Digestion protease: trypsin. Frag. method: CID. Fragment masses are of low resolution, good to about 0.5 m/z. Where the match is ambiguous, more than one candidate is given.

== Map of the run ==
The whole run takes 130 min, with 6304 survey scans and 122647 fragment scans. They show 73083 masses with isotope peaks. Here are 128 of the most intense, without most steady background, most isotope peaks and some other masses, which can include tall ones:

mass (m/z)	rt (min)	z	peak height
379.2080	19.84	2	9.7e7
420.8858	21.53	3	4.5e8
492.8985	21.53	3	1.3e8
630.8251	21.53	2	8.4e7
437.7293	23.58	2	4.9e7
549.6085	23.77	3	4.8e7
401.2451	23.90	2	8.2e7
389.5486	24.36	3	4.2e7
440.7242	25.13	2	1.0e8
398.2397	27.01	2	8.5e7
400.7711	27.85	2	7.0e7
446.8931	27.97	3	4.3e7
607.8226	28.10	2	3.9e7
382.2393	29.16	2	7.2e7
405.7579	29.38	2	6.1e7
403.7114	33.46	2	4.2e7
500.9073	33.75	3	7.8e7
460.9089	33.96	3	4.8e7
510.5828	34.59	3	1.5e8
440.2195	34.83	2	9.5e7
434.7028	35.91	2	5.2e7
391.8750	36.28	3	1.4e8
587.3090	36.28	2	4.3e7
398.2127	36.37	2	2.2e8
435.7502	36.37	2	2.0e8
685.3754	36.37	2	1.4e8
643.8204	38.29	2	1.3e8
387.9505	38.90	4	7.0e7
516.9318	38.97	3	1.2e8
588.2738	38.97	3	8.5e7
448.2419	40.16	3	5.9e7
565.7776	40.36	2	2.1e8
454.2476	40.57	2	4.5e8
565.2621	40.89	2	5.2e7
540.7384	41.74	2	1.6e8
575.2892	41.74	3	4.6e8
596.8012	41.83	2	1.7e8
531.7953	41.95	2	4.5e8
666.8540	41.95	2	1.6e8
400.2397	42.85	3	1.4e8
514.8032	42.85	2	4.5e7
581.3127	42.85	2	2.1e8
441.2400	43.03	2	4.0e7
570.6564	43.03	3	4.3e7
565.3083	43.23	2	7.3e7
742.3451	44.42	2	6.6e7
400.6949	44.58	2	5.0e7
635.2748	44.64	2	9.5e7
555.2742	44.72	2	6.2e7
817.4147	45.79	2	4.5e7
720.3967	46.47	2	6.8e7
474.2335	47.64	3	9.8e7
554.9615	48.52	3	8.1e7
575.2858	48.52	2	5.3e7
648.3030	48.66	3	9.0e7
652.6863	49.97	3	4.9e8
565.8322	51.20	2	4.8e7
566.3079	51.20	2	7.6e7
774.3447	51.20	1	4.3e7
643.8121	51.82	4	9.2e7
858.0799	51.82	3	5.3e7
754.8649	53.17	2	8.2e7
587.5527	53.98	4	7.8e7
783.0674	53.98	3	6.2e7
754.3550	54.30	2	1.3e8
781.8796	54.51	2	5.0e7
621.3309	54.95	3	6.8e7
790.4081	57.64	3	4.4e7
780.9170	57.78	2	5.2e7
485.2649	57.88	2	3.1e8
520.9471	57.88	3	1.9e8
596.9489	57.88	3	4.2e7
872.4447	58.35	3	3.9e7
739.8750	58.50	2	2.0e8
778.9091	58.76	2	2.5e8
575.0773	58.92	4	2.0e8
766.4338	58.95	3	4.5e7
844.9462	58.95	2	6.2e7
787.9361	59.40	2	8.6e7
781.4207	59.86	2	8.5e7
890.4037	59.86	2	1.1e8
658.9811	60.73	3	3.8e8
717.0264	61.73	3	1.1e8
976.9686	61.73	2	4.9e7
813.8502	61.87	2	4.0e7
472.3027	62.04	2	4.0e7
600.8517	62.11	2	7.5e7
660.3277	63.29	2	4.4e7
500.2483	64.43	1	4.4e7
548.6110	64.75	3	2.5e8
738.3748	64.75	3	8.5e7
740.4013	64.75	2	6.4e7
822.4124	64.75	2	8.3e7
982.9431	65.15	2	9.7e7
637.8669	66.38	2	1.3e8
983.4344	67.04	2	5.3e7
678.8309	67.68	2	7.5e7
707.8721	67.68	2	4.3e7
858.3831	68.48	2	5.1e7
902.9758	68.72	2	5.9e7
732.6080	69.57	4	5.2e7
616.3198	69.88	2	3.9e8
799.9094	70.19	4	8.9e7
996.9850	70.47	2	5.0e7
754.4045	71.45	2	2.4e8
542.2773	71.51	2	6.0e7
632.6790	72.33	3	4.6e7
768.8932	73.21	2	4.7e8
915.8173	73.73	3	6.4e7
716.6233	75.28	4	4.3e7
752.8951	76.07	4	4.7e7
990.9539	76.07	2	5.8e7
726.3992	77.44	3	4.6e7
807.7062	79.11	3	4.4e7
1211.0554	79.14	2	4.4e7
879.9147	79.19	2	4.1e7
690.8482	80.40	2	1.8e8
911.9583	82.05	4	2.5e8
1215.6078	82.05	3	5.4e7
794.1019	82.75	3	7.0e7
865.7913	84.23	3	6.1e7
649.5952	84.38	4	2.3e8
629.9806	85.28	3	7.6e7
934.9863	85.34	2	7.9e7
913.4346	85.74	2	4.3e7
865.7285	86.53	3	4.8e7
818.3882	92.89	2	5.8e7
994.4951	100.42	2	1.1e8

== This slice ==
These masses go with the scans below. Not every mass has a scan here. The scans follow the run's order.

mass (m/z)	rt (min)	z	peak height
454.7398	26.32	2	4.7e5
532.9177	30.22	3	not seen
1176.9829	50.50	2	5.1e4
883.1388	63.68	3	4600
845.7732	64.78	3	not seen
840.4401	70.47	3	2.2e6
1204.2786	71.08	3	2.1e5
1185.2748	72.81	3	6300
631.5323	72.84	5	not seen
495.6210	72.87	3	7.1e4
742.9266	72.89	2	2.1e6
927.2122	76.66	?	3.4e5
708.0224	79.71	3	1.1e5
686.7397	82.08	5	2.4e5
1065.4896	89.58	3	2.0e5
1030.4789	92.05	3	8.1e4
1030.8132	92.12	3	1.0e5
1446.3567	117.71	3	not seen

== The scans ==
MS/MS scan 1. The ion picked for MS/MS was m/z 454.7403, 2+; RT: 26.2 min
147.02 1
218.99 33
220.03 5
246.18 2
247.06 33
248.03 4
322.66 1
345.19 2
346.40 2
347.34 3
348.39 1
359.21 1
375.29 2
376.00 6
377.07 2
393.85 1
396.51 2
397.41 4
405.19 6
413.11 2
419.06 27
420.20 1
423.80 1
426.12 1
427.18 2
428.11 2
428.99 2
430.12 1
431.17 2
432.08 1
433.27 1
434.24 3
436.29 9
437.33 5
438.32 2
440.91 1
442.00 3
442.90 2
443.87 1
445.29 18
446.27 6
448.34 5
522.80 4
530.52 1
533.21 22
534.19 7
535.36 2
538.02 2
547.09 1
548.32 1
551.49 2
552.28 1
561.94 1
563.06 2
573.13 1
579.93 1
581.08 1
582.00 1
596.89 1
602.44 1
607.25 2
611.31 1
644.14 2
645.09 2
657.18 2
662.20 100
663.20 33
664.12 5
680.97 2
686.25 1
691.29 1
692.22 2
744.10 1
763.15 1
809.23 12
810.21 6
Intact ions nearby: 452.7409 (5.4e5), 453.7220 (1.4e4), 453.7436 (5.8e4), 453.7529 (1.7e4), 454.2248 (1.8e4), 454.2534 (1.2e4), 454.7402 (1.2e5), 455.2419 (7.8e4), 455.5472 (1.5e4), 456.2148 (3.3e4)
Peaks accounted for:
  218.99 a2
  247.06 b2
  347.34 y3
  376.00 b3
  377.07 b3 M+1
  445.29 precursor-H2O++
  533.21 y5
  662.20 y6
  809.23 y7
  810.21 y7 M+1
Best hit: VFEGETVK, probability 98%

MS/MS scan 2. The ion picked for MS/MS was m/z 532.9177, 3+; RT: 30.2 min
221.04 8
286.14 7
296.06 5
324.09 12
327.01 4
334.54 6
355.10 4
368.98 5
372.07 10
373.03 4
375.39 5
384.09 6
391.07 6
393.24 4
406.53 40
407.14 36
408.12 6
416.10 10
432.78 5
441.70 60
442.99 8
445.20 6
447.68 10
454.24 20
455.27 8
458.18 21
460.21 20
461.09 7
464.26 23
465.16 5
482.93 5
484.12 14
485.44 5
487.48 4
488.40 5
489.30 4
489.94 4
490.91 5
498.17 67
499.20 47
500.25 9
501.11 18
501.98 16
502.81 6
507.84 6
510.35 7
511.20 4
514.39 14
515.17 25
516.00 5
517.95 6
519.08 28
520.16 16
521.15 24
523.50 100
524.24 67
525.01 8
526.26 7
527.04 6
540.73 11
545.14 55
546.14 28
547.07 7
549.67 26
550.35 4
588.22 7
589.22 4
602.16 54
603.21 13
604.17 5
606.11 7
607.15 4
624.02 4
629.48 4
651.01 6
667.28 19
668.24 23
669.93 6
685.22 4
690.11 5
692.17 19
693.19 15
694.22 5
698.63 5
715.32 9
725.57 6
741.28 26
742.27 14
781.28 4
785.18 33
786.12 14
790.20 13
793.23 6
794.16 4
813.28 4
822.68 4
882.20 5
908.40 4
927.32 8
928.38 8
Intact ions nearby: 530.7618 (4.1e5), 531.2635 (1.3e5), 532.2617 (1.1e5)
Peaks accounted for:
  406.53 y8++
  441.70 b8++
  454.24 b4
  455.27 b4 M+1
  464.26 y9++
  498.17 b9++
  540.73 b10-H2O++
  549.67 b10++
  602.16 y6
  603.21 y6 M+1
  715.32 y7
  785.18 b7
  786.12 b7 M+1
  882.20 b8
  927.32 y9
Best hit: HSQTTDDPLCPPGTK, probability 98%

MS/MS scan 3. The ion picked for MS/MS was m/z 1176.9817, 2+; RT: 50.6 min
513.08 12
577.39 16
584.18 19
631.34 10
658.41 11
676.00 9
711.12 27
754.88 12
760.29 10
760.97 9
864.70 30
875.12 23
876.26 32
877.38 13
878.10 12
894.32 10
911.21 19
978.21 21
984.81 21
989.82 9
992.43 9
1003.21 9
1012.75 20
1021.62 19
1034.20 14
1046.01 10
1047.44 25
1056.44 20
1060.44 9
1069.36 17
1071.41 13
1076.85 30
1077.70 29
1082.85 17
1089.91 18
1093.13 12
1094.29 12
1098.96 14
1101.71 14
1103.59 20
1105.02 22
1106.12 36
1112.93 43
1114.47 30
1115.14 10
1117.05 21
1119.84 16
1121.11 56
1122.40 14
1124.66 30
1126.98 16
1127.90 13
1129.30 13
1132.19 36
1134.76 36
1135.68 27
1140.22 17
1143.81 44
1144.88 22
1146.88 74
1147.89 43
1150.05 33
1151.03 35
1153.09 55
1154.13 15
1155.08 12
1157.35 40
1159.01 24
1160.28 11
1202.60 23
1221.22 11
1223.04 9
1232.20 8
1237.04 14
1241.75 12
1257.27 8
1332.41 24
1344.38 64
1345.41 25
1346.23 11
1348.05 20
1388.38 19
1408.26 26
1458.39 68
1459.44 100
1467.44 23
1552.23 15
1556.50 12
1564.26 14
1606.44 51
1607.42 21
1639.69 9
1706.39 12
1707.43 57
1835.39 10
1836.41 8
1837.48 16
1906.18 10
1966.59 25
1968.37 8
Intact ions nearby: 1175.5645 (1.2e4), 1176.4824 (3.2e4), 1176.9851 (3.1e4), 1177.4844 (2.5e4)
Peaks accounted for:
  876.26 b8-H2O
  877.38 b8-H2O M+1
  894.32 b8
  1003.21 y8
  1034.20 y17++
  1106.12 b10
  1115.14 y9-NH3
  1132.19 y9
  1221.22 b11
  1332.41 b12-H2O
  1344.38 y11
  1345.41 y11 M+1
  1459.44 y12
  1606.44 y13
  1607.42 y13 M+1
  1707.43 y14
  1966.59 b17
Best hit: VSVC(cam)AETFN(deam)PDEEEEDNDPR, probability 45% or VSVC(cam)AETFNPDEEEEDNDPR picked at isotope +1, probability 45%
The extra dalton could be deamidation or an isotope peak.

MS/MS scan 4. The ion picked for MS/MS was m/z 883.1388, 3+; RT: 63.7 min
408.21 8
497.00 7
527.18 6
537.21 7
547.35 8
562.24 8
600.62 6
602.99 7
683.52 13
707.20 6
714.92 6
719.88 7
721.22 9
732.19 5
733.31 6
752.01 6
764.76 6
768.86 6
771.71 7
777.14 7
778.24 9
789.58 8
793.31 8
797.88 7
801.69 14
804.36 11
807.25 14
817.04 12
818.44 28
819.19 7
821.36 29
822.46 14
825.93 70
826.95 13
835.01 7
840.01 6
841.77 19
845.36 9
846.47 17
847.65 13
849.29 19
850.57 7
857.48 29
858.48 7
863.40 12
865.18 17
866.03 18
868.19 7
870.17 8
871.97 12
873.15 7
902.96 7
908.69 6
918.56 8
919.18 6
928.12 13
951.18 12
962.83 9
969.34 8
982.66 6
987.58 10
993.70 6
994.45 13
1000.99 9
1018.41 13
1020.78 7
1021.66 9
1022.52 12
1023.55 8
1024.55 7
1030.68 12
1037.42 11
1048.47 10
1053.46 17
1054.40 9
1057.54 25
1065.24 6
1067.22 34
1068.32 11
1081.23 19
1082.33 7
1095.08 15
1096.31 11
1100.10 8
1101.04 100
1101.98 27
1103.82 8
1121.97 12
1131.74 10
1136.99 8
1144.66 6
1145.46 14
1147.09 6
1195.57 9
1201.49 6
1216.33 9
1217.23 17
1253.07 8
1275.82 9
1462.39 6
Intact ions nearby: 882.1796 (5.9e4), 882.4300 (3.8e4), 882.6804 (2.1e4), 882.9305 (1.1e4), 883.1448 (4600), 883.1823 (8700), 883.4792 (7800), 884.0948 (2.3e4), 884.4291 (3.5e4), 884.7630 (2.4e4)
Peaks accounted for:
  818.44 y16++
  846.47 b16++
  857.48 y8
  858.48 y8 M+1
  868.19 y17++
  994.45 b9-H2O
  1053.46 y10
  1054.40 y10 M+1
  1067.22 y21++
  1131.74 y22++
  1195.57 y23++
Best hit: EQKEPVMAVPGDLAEPVPSLDLGKK, probability 99%

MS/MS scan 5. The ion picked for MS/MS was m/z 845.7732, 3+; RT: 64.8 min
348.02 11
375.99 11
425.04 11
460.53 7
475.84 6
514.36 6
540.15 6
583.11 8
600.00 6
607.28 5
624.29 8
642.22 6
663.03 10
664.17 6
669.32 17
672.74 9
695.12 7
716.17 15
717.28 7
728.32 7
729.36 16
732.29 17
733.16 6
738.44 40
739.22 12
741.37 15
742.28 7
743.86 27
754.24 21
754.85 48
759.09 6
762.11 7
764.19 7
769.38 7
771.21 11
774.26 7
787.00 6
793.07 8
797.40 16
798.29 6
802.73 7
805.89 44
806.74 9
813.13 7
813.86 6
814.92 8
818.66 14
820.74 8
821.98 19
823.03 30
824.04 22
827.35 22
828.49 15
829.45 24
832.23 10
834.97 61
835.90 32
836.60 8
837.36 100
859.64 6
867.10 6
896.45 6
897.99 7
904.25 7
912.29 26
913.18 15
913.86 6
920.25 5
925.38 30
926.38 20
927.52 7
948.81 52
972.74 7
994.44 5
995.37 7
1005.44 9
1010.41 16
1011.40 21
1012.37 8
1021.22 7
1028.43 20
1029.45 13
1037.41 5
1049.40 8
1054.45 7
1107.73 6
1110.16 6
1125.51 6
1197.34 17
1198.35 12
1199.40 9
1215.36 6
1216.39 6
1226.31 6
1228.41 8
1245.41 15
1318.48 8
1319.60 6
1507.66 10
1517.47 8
Peaks accounted for:
  729.36 y7
  732.29 b14-H2O++
  741.37 b14++
  754.85 y15++
  805.89 b15++
  912.29 b8-NH3
  925.38 y9
  926.38 y9 M+1
  1010.41 b9-H2O
  1011.40 b9-NH3 or y20++
  1028.43 b9
  1029.45 b9 M+1
  1054.45 y10
  1110.16 b21++
  1507.66 y15
Best hit: EQKEPVM(ox)AVPGDLAEPVPSLDLGK, probability 90%

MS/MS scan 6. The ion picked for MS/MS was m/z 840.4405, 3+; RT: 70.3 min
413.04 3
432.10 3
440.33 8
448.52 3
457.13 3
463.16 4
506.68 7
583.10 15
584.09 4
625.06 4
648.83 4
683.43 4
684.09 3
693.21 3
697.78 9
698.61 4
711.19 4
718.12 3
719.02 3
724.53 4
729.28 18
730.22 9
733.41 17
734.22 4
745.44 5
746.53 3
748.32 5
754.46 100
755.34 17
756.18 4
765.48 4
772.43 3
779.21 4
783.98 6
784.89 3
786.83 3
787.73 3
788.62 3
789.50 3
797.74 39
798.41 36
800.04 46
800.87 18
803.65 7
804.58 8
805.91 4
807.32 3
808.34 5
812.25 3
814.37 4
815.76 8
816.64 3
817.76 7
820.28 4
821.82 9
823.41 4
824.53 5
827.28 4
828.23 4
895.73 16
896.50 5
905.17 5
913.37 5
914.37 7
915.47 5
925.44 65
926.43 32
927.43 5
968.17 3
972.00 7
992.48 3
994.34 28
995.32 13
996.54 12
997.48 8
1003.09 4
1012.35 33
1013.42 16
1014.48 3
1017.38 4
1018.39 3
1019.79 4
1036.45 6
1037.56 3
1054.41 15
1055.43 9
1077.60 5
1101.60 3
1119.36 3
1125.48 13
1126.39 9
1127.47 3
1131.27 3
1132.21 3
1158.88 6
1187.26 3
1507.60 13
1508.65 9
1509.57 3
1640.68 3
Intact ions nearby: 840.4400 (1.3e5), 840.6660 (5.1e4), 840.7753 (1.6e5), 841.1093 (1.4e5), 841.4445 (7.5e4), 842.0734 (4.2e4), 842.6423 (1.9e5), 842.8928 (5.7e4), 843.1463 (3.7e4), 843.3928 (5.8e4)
Against scan 5, this peptide measures about 16.00 Da lighter. The peaks in common include scan 5's y7, y9, y10, y15 and y15++. Shifted by that mass, divided by the ion's charge: scan 5's b9 to 1012.35, b14++ to 733.41, b15++ to 797.74.
Peaks accounted for:
  432.10 y4
  457.13 b8++
  506.68 b9++
  693.21 b6-H2O
  697.78 b13++
  729.28 y7
  730.22 y7 M+1
  733.41 b14++
  754.46 y15++
  797.74 b15++
  895.73 b17++
  913.37 b8
  925.44 y9
  926.43 y9 M+1
  994.34 b9-H2O
  1003.09 y20++
  1012.35 b9
  1013.42 b9 M+1
  1036.45 y10-H2O
  1037.56 y10-H2O M+1
  1054.41 y10
  1055.43 y10 M+1
  1125.48 y11
  1126.39 y11 M+1
  1507.60 y15
  1508.65 y15 M+1
Best hit: EQKEPVMAVPGDLAEPVPSLDLGK, probability 99%

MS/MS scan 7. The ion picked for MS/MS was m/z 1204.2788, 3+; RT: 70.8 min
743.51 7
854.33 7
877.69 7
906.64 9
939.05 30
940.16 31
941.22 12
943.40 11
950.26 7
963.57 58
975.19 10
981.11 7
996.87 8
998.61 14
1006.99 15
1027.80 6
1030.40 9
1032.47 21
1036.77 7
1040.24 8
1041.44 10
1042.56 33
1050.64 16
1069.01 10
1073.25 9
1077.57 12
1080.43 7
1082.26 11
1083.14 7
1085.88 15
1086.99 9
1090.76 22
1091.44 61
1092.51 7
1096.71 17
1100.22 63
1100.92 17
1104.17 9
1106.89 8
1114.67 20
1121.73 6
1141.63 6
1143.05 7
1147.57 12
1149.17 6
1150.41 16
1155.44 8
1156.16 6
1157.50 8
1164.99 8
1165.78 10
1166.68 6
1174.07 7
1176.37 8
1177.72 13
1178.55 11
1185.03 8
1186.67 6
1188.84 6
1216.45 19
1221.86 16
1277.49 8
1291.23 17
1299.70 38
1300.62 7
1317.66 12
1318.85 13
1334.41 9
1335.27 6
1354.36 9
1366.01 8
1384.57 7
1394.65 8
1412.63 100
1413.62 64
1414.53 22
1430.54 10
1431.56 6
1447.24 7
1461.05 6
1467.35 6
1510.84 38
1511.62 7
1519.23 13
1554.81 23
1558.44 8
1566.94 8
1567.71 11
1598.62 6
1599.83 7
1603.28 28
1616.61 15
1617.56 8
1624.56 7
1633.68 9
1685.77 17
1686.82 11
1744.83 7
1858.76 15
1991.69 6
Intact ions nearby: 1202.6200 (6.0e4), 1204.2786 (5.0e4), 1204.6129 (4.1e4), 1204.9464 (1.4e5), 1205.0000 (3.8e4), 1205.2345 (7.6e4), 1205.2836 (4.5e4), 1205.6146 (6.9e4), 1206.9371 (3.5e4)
Peaks accounted for:
  943.40 y10
  963.57 b18++
  975.19 b9
  1006.99 b19++
  1030.40 y11
  1032.47 b10
  1041.44 b20-H2O++
  1050.64 b20++
  1069.01 y31+++
  1091.44 y22++
  1100.22 b21++
  1114.67 y32+++
  1147.57 y23++ or y33+++
  1216.45 y12
  1291.23 b24++
  1317.66 b12
  1318.85 y26++
  1334.41 b25++
  1394.65 y14-H2O
  1412.63 y14
  1413.62 y14 M+1
  1430.54 b13
  1431.56 b13 M+1
  1467.35 y28++
  1510.84 y29++
  1519.23 b29++
  1554.81 b30++
  1567.71 y30++
  1616.61 b15
  1617.56 b15 M+1
  1685.77 y17
  1686.82 y17 M+1
Best hit: LGVHALSC(cam)HGWVLGEHGDSSVPVWSGVNVAGVSLK, probability 99%

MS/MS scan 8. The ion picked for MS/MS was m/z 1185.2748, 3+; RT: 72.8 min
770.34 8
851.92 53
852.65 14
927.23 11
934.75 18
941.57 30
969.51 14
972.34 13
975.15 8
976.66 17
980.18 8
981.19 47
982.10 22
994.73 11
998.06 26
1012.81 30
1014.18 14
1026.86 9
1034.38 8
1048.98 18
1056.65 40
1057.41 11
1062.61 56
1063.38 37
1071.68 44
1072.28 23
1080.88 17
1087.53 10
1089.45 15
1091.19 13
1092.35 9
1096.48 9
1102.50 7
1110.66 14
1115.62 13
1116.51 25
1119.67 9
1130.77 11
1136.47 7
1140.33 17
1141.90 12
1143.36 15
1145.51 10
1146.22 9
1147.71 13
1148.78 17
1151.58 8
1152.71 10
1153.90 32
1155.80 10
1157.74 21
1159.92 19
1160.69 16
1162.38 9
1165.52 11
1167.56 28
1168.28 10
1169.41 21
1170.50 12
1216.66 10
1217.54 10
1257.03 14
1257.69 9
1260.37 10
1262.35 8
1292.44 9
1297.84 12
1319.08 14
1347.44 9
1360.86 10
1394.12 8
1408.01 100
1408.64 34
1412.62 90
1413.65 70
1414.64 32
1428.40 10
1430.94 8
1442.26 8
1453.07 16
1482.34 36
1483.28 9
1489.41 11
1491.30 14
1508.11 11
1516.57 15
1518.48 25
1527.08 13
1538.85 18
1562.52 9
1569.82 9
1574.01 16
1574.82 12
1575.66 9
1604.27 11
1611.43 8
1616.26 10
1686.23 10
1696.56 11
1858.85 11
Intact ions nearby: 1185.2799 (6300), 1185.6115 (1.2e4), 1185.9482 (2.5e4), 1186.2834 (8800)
Compared with scan 7, this peptide measures about 57.01 Da lighter. Recurring here: scan 7's y12, y14 and y22++. Moved by the same mass, divided by the ion's charge: that scan's b21++ to 1071.68, y29++ to 1482.34, y30++ to 1538.85.
Peaks accounted for:
  770.34 y8-NH3
  998.06 y20++
  1062.61 y21++
  1071.68 b21++
  1091.19 y22++
  1136.47 b34+++
  1147.71 y23++ or y34+++
  1216.66 y12
  1412.62 y14
  1413.65 y14 M+1
  1482.34 y29++
  1538.85 y30++
  1604.27 b32++
Best hit: LGVHALSCHGWVLGEHGDSSVPVWSGVNVAGVSLK, probability 90%

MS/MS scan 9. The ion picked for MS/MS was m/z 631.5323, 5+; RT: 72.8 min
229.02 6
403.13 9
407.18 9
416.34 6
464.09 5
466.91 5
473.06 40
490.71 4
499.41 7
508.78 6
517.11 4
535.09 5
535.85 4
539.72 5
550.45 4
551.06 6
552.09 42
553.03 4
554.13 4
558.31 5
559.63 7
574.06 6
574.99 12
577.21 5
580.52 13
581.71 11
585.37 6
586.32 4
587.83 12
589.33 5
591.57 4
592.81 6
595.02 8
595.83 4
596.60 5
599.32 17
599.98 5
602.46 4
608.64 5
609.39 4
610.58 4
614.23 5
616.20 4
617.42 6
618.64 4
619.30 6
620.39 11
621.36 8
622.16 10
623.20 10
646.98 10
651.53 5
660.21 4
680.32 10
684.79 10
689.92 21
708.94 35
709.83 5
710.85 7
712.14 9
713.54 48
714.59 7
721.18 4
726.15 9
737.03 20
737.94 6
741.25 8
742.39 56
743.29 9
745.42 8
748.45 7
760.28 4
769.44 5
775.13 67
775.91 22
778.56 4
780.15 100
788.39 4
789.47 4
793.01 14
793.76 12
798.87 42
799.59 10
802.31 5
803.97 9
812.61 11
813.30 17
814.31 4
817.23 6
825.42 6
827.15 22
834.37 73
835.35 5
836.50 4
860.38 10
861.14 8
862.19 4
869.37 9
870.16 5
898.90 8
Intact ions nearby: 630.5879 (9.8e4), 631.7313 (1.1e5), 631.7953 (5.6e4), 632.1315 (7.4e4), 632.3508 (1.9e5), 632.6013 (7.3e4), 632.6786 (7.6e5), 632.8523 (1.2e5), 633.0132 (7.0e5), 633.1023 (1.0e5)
Peaks accounted for: none made
Best hit: no confident match

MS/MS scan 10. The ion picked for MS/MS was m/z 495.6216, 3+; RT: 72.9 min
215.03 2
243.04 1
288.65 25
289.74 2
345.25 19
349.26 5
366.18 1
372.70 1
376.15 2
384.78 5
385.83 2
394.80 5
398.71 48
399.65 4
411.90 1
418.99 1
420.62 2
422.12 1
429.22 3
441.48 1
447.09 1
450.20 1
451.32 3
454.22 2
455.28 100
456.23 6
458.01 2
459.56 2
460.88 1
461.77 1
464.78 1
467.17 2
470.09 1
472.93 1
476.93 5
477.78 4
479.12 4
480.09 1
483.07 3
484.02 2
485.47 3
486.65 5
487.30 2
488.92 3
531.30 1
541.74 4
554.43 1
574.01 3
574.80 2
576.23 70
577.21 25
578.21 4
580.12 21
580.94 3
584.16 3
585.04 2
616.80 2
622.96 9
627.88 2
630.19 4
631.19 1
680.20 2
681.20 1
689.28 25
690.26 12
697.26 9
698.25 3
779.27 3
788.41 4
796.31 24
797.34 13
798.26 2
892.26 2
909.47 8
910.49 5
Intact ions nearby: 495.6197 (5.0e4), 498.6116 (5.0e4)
Peaks accounted for:
  288.65 y5++
  345.25 y6++
  349.26 b7++
  394.80 y7++
  398.71 b8++
  451.32 y8++
  455.28 b9++
  479.12 y4
  480.09 y4 M+1
  576.23 y5
  584.16 b6
  689.28 y6
  690.26 y6 M+1
  697.26 b7
  698.25 b7 M+1
  788.41 y7
  796.31 b8
  797.34 b8 M+1
  909.47 b9
  910.49 b9 M+1
Best hit: VGEALNLVIPFQGK, probability 90%

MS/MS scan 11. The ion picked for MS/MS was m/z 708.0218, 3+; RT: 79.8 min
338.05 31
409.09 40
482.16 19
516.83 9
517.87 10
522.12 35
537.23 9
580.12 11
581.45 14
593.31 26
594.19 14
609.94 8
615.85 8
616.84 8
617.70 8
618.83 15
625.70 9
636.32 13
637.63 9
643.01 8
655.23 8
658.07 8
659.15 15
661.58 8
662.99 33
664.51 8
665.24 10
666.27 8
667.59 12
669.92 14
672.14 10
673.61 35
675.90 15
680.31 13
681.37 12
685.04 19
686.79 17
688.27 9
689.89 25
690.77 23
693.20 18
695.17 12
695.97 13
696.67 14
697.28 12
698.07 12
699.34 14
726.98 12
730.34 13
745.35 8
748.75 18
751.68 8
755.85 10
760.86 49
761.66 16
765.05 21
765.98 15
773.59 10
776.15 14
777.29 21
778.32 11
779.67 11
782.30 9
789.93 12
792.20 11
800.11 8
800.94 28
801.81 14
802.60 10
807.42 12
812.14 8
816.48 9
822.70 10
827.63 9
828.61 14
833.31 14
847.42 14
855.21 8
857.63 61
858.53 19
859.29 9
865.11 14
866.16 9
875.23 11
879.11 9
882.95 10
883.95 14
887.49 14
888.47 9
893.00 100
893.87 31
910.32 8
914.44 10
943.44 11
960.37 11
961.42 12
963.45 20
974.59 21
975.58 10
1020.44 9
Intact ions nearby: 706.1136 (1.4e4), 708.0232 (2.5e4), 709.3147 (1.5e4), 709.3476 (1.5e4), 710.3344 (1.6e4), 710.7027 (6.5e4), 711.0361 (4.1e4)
Peaks accounted for:
  338.05 y2
  409.09 y3
  517.87 y9++
  522.12 y4
  580.12 b11++
  593.31 y5
  673.61 b12++
  697.28 y13++
  777.29 y7
  778.32 y7 M+1
  800.94 b15++
  857.63 b16++
  893.00 b17++
  943.44 y17++
  960.37 b8
  963.45 y8
  974.59 b18++
Best hit: VHESLYC(cam)AAGAWALALAYR, probability 99%

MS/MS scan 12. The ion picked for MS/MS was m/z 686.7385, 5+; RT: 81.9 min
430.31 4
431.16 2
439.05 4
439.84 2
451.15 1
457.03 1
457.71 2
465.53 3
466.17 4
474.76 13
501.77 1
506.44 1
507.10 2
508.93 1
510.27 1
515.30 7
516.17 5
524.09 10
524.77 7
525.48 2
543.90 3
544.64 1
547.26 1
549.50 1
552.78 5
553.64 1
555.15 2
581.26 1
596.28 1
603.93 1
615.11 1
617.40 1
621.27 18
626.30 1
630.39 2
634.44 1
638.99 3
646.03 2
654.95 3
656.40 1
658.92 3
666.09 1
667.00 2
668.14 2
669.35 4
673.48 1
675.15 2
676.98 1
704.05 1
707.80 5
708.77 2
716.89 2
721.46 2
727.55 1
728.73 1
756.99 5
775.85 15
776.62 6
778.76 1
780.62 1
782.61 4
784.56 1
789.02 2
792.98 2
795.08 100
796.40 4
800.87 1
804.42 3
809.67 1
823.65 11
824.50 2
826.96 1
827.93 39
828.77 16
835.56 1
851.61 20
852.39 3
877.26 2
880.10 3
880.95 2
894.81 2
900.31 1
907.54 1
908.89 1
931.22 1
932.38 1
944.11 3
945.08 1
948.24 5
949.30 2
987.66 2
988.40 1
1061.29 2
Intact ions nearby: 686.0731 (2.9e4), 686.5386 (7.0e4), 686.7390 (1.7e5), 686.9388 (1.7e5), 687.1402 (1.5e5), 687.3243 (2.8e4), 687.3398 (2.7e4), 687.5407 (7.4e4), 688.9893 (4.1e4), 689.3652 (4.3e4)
Peaks accounted for:
  474.76 b8++
  524.09 b9++
  775.85 y19+++
  795.08 y20+++ or y12++
  823.65 y13++
  827.93 y21+++
  851.61 y22+++
  880.10 y14++
  944.11 y15++
Best hit: FRQDSNEAVGGFFSQIGQLYMVHHLWAYK picked at isotope +1, probability 90%

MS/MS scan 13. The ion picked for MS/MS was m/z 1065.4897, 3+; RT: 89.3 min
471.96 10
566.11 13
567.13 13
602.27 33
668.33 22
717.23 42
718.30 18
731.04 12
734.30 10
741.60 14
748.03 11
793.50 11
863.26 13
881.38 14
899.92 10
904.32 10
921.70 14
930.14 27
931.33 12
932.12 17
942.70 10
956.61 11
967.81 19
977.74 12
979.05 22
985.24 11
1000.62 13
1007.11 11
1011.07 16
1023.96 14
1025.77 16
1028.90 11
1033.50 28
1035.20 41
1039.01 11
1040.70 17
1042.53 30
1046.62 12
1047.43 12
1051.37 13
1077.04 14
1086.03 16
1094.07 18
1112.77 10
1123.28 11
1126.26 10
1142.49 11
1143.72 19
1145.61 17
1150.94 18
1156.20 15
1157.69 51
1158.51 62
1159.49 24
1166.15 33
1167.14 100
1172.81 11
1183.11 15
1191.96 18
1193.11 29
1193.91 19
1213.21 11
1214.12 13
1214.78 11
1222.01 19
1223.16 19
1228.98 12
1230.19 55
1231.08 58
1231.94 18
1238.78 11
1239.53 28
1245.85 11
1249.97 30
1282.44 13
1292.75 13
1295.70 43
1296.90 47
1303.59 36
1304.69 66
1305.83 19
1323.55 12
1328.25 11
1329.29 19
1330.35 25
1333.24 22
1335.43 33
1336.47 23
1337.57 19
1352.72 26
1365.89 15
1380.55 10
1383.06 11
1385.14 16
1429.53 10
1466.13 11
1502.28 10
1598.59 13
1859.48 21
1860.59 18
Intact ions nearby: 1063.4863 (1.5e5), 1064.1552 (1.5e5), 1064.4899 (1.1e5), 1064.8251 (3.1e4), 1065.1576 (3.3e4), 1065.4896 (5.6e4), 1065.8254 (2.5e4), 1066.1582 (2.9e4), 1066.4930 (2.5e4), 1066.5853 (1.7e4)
Peaks accounted for:
  602.27 y5
  668.33 y11++
  717.23 y6
  718.30 y6 M+1
  863.26 y14++
  942.70 y16++
  977.74 y17++
  979.05 b18++
  1142.49 y20++
  1183.11 b21++
  1193.11 y21++
  1239.53 b22++
  1249.97 y22++
  1296.90 b23++
  1335.43 y11
  1336.47 y11 M+1
  1380.55 b13-H2O
  1598.59 b15
Best hit: STFFN(deam)VLTNSQASAENFPFC(cam)TIDPNESR, probability 45% or STFFNVLTNSQASAENFPFC(cam)TIDPNESR picked at isotope +1, probability 15% or STFFNVLTNSQ(deam)ASAENFPFC(cam)TIDPNESR, probability 15%

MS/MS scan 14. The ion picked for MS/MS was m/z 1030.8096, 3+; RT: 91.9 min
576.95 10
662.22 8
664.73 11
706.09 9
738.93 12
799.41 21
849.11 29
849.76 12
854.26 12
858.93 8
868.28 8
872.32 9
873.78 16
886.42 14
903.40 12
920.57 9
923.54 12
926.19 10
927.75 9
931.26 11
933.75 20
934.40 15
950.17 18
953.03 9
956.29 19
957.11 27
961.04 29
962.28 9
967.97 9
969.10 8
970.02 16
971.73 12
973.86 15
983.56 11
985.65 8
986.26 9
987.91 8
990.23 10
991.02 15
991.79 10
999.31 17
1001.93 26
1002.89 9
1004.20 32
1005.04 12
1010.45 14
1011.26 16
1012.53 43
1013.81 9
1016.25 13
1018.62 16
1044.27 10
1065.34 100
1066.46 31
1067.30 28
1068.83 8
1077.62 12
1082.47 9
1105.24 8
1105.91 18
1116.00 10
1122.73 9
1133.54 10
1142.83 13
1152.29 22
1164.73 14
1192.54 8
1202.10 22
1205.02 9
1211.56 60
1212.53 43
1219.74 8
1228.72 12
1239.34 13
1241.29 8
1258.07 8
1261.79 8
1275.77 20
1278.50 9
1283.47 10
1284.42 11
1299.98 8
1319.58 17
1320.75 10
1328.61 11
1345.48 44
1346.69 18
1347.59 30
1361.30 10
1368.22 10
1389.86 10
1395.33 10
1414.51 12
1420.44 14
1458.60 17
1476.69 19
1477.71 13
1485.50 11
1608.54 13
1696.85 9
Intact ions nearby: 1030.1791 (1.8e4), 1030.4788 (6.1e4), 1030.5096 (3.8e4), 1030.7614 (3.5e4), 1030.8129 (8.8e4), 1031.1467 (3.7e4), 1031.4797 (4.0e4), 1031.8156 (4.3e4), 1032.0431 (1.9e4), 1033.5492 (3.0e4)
Peaks accounted for:
  576.95 y4 or y9++
  706.09 y5
  738.93 b14++
  903.40 b9
  926.19 b17++
  970.02 b18++
  1004.20 b10 or b19-H2O++
  1065.34 y8
  1066.46 y8 M+1
  1133.54 b11
  1152.29 y9
  1202.10 y20++
  1239.34 y10
  1283.47 y21++
  1345.48 b13
  1458.60 b26++ or b14-H2O
  1476.69 b14
  1477.71 b14 M+1
Best hit: AVLAGIYNTTELVMMQ(deam)DSSPDFEDTWR, probability 70% or AVLAGIYNTTELVMMQDSSPDFEDTWR picked at isotope +1, probability 20%
The extra dalton could be deamidation or an isotope peak.

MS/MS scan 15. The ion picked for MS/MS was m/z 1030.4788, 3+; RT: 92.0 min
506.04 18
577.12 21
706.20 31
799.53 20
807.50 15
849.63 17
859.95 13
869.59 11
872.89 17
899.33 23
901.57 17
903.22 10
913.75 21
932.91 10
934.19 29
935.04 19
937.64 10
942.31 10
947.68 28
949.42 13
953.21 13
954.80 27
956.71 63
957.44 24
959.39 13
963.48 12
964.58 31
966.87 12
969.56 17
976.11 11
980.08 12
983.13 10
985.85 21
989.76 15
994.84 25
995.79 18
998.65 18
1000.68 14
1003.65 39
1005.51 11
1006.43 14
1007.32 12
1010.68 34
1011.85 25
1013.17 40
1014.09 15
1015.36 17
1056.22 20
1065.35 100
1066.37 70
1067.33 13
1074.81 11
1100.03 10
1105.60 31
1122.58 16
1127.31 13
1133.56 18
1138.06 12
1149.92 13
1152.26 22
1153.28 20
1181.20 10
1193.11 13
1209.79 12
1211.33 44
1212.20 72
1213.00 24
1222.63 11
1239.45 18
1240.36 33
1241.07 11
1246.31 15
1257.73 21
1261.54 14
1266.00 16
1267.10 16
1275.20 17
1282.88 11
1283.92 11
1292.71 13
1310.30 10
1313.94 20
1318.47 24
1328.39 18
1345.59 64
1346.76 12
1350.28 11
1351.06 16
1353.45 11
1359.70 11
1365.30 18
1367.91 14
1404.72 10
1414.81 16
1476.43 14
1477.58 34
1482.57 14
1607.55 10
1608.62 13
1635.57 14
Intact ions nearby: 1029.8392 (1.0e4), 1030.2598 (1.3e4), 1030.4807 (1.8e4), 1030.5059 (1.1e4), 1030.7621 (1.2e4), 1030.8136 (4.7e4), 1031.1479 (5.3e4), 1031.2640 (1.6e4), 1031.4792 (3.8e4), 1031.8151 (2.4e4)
Peaks accounted for:
  577.12 y4
  706.20 y5
  807.50 y13++
  872.89 y14++
  969.56 b18++
  1013.17 b19++
  1065.35 y8
  1066.37 y8 M+1
  1133.56 b11
  1152.26 y9
  1239.45 y10
  1282.88 y21++
  1345.59 b13
  1346.76 b13 M+1
  1365.30 b25++
  1367.91 y23++
  1482.57 y12
Best hit: AVLAGIYNTTELVMMQDSSPDFEDTWR, probability 99%

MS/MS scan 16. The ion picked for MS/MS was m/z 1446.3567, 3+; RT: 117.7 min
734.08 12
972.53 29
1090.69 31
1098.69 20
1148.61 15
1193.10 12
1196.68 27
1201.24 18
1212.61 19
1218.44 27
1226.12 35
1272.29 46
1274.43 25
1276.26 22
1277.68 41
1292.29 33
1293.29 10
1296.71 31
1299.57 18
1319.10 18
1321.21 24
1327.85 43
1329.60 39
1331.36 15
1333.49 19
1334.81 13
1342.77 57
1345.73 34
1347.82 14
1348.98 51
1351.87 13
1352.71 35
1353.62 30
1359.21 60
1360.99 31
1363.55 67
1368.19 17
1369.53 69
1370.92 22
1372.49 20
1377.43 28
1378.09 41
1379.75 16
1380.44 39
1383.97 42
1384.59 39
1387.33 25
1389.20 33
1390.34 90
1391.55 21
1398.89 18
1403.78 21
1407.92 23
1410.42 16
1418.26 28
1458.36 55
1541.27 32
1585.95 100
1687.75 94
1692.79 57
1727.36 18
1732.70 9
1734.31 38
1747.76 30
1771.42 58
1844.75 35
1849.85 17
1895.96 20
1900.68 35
Peaks accounted for: none made
Best hit: none found

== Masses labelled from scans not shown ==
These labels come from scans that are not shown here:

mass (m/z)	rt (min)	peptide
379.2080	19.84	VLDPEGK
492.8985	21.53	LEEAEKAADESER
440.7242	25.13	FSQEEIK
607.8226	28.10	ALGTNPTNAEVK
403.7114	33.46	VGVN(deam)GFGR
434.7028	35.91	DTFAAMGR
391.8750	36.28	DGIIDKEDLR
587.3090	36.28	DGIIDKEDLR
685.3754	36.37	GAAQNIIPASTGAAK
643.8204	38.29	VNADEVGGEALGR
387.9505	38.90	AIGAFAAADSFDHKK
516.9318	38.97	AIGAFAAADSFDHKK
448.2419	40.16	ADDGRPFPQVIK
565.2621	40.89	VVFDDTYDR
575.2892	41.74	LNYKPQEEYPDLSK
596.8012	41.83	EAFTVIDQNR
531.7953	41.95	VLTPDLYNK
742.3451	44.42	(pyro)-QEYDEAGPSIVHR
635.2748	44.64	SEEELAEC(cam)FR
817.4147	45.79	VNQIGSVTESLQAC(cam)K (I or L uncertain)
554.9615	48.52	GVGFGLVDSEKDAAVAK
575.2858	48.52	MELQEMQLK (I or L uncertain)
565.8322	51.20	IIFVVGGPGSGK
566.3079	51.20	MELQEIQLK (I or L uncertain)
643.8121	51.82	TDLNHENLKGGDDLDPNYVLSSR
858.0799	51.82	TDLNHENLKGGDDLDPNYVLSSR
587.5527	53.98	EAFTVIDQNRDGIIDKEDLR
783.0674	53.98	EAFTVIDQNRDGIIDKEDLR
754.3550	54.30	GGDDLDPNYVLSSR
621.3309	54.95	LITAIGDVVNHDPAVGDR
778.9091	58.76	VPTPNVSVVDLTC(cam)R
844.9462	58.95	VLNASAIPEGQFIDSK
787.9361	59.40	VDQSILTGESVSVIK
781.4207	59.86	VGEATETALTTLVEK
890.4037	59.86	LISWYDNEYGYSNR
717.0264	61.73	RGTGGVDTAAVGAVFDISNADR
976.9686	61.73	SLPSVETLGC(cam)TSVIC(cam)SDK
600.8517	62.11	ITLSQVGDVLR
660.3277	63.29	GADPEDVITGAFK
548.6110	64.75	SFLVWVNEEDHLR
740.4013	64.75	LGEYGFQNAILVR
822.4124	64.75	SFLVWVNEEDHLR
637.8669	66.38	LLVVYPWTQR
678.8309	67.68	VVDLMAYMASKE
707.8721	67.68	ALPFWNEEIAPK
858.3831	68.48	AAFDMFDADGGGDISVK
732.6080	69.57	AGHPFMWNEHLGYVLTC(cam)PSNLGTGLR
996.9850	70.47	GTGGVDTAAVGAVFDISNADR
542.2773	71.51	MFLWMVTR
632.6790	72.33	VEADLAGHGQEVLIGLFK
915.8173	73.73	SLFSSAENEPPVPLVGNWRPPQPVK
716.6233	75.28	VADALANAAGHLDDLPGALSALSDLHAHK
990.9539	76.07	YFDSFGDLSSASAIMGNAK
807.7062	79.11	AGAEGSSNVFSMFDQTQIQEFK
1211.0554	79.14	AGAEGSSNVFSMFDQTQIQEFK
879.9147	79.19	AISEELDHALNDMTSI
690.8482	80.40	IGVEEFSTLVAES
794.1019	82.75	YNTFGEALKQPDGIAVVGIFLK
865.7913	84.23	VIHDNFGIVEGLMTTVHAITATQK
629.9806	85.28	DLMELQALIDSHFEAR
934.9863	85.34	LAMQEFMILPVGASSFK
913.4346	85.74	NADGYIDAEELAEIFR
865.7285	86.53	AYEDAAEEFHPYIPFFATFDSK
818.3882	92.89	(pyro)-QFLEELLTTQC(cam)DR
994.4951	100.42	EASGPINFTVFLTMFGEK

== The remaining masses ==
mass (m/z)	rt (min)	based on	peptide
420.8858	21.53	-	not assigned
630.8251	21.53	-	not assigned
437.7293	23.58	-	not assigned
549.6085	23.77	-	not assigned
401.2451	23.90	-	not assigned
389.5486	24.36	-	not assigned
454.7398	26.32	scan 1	VFEGETVK
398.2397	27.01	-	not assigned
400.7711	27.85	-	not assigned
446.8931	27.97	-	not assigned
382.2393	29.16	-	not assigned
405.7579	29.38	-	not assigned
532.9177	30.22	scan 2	HSQTTDDPLCPPGTK
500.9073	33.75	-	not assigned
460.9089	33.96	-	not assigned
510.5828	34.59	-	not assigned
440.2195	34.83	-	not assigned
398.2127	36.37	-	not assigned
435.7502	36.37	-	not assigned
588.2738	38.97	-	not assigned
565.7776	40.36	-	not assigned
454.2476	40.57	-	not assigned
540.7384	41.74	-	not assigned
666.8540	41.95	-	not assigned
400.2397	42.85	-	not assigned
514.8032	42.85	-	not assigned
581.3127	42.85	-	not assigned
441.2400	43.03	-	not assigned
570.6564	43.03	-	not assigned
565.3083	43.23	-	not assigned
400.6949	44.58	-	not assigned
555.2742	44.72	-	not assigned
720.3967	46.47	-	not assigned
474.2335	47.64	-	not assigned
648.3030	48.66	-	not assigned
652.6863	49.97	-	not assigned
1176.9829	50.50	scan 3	VSVC(cam)AETFN(deam)PDEEEEDNDPR (uncertain)
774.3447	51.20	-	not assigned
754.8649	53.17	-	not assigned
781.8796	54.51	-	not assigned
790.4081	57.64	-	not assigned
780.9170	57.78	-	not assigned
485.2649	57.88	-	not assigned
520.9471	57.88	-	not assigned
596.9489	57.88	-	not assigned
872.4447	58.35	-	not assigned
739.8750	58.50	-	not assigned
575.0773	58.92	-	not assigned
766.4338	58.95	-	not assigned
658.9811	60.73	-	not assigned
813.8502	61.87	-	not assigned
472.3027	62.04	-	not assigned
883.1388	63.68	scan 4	EQKEPVMAVPGDLAEPVPSLDLGKK
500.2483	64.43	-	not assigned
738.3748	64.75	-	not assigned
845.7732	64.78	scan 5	EQKEPVM(ox)AVPGDLAEPVPSLDLGK
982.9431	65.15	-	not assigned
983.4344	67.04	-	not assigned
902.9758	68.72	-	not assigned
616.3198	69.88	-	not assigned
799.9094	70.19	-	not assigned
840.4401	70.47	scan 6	EQKEPVMAVPGDLAEPVPSLDLGK
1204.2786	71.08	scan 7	LGVHALSC(cam)HGWVLGEHGDSSVPVWSGVNVAGVSLK
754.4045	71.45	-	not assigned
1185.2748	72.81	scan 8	LGVHALSCHGWVLGEHGDSSVPVWSGVNVAGVSLK
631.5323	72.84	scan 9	not assigned
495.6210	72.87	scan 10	VGEALNLVIPFQGK
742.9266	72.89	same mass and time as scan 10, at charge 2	VGEALNLVIPFQGK
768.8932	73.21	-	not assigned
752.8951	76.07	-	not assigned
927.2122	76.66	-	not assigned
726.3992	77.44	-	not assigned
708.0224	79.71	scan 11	VHESLYC(cam)AAGAWALALAYR
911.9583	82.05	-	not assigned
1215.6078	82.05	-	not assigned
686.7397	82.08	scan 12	FRQDSNEAVGGFFSQIGQLYMVHHLWAYK picked at isotope +1
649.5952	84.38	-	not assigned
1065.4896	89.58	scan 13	STFFN(deam)VLTNSQASAENFPFC(cam)TIDPNESR (only a guess)
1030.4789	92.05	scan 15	AVLAGIYNTTELVMMQDSSPDFEDTWR
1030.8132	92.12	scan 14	AVLAGIYNTTELVMMQ(deam)DSSPDFEDTWR (uncertain)
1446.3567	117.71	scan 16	not assigned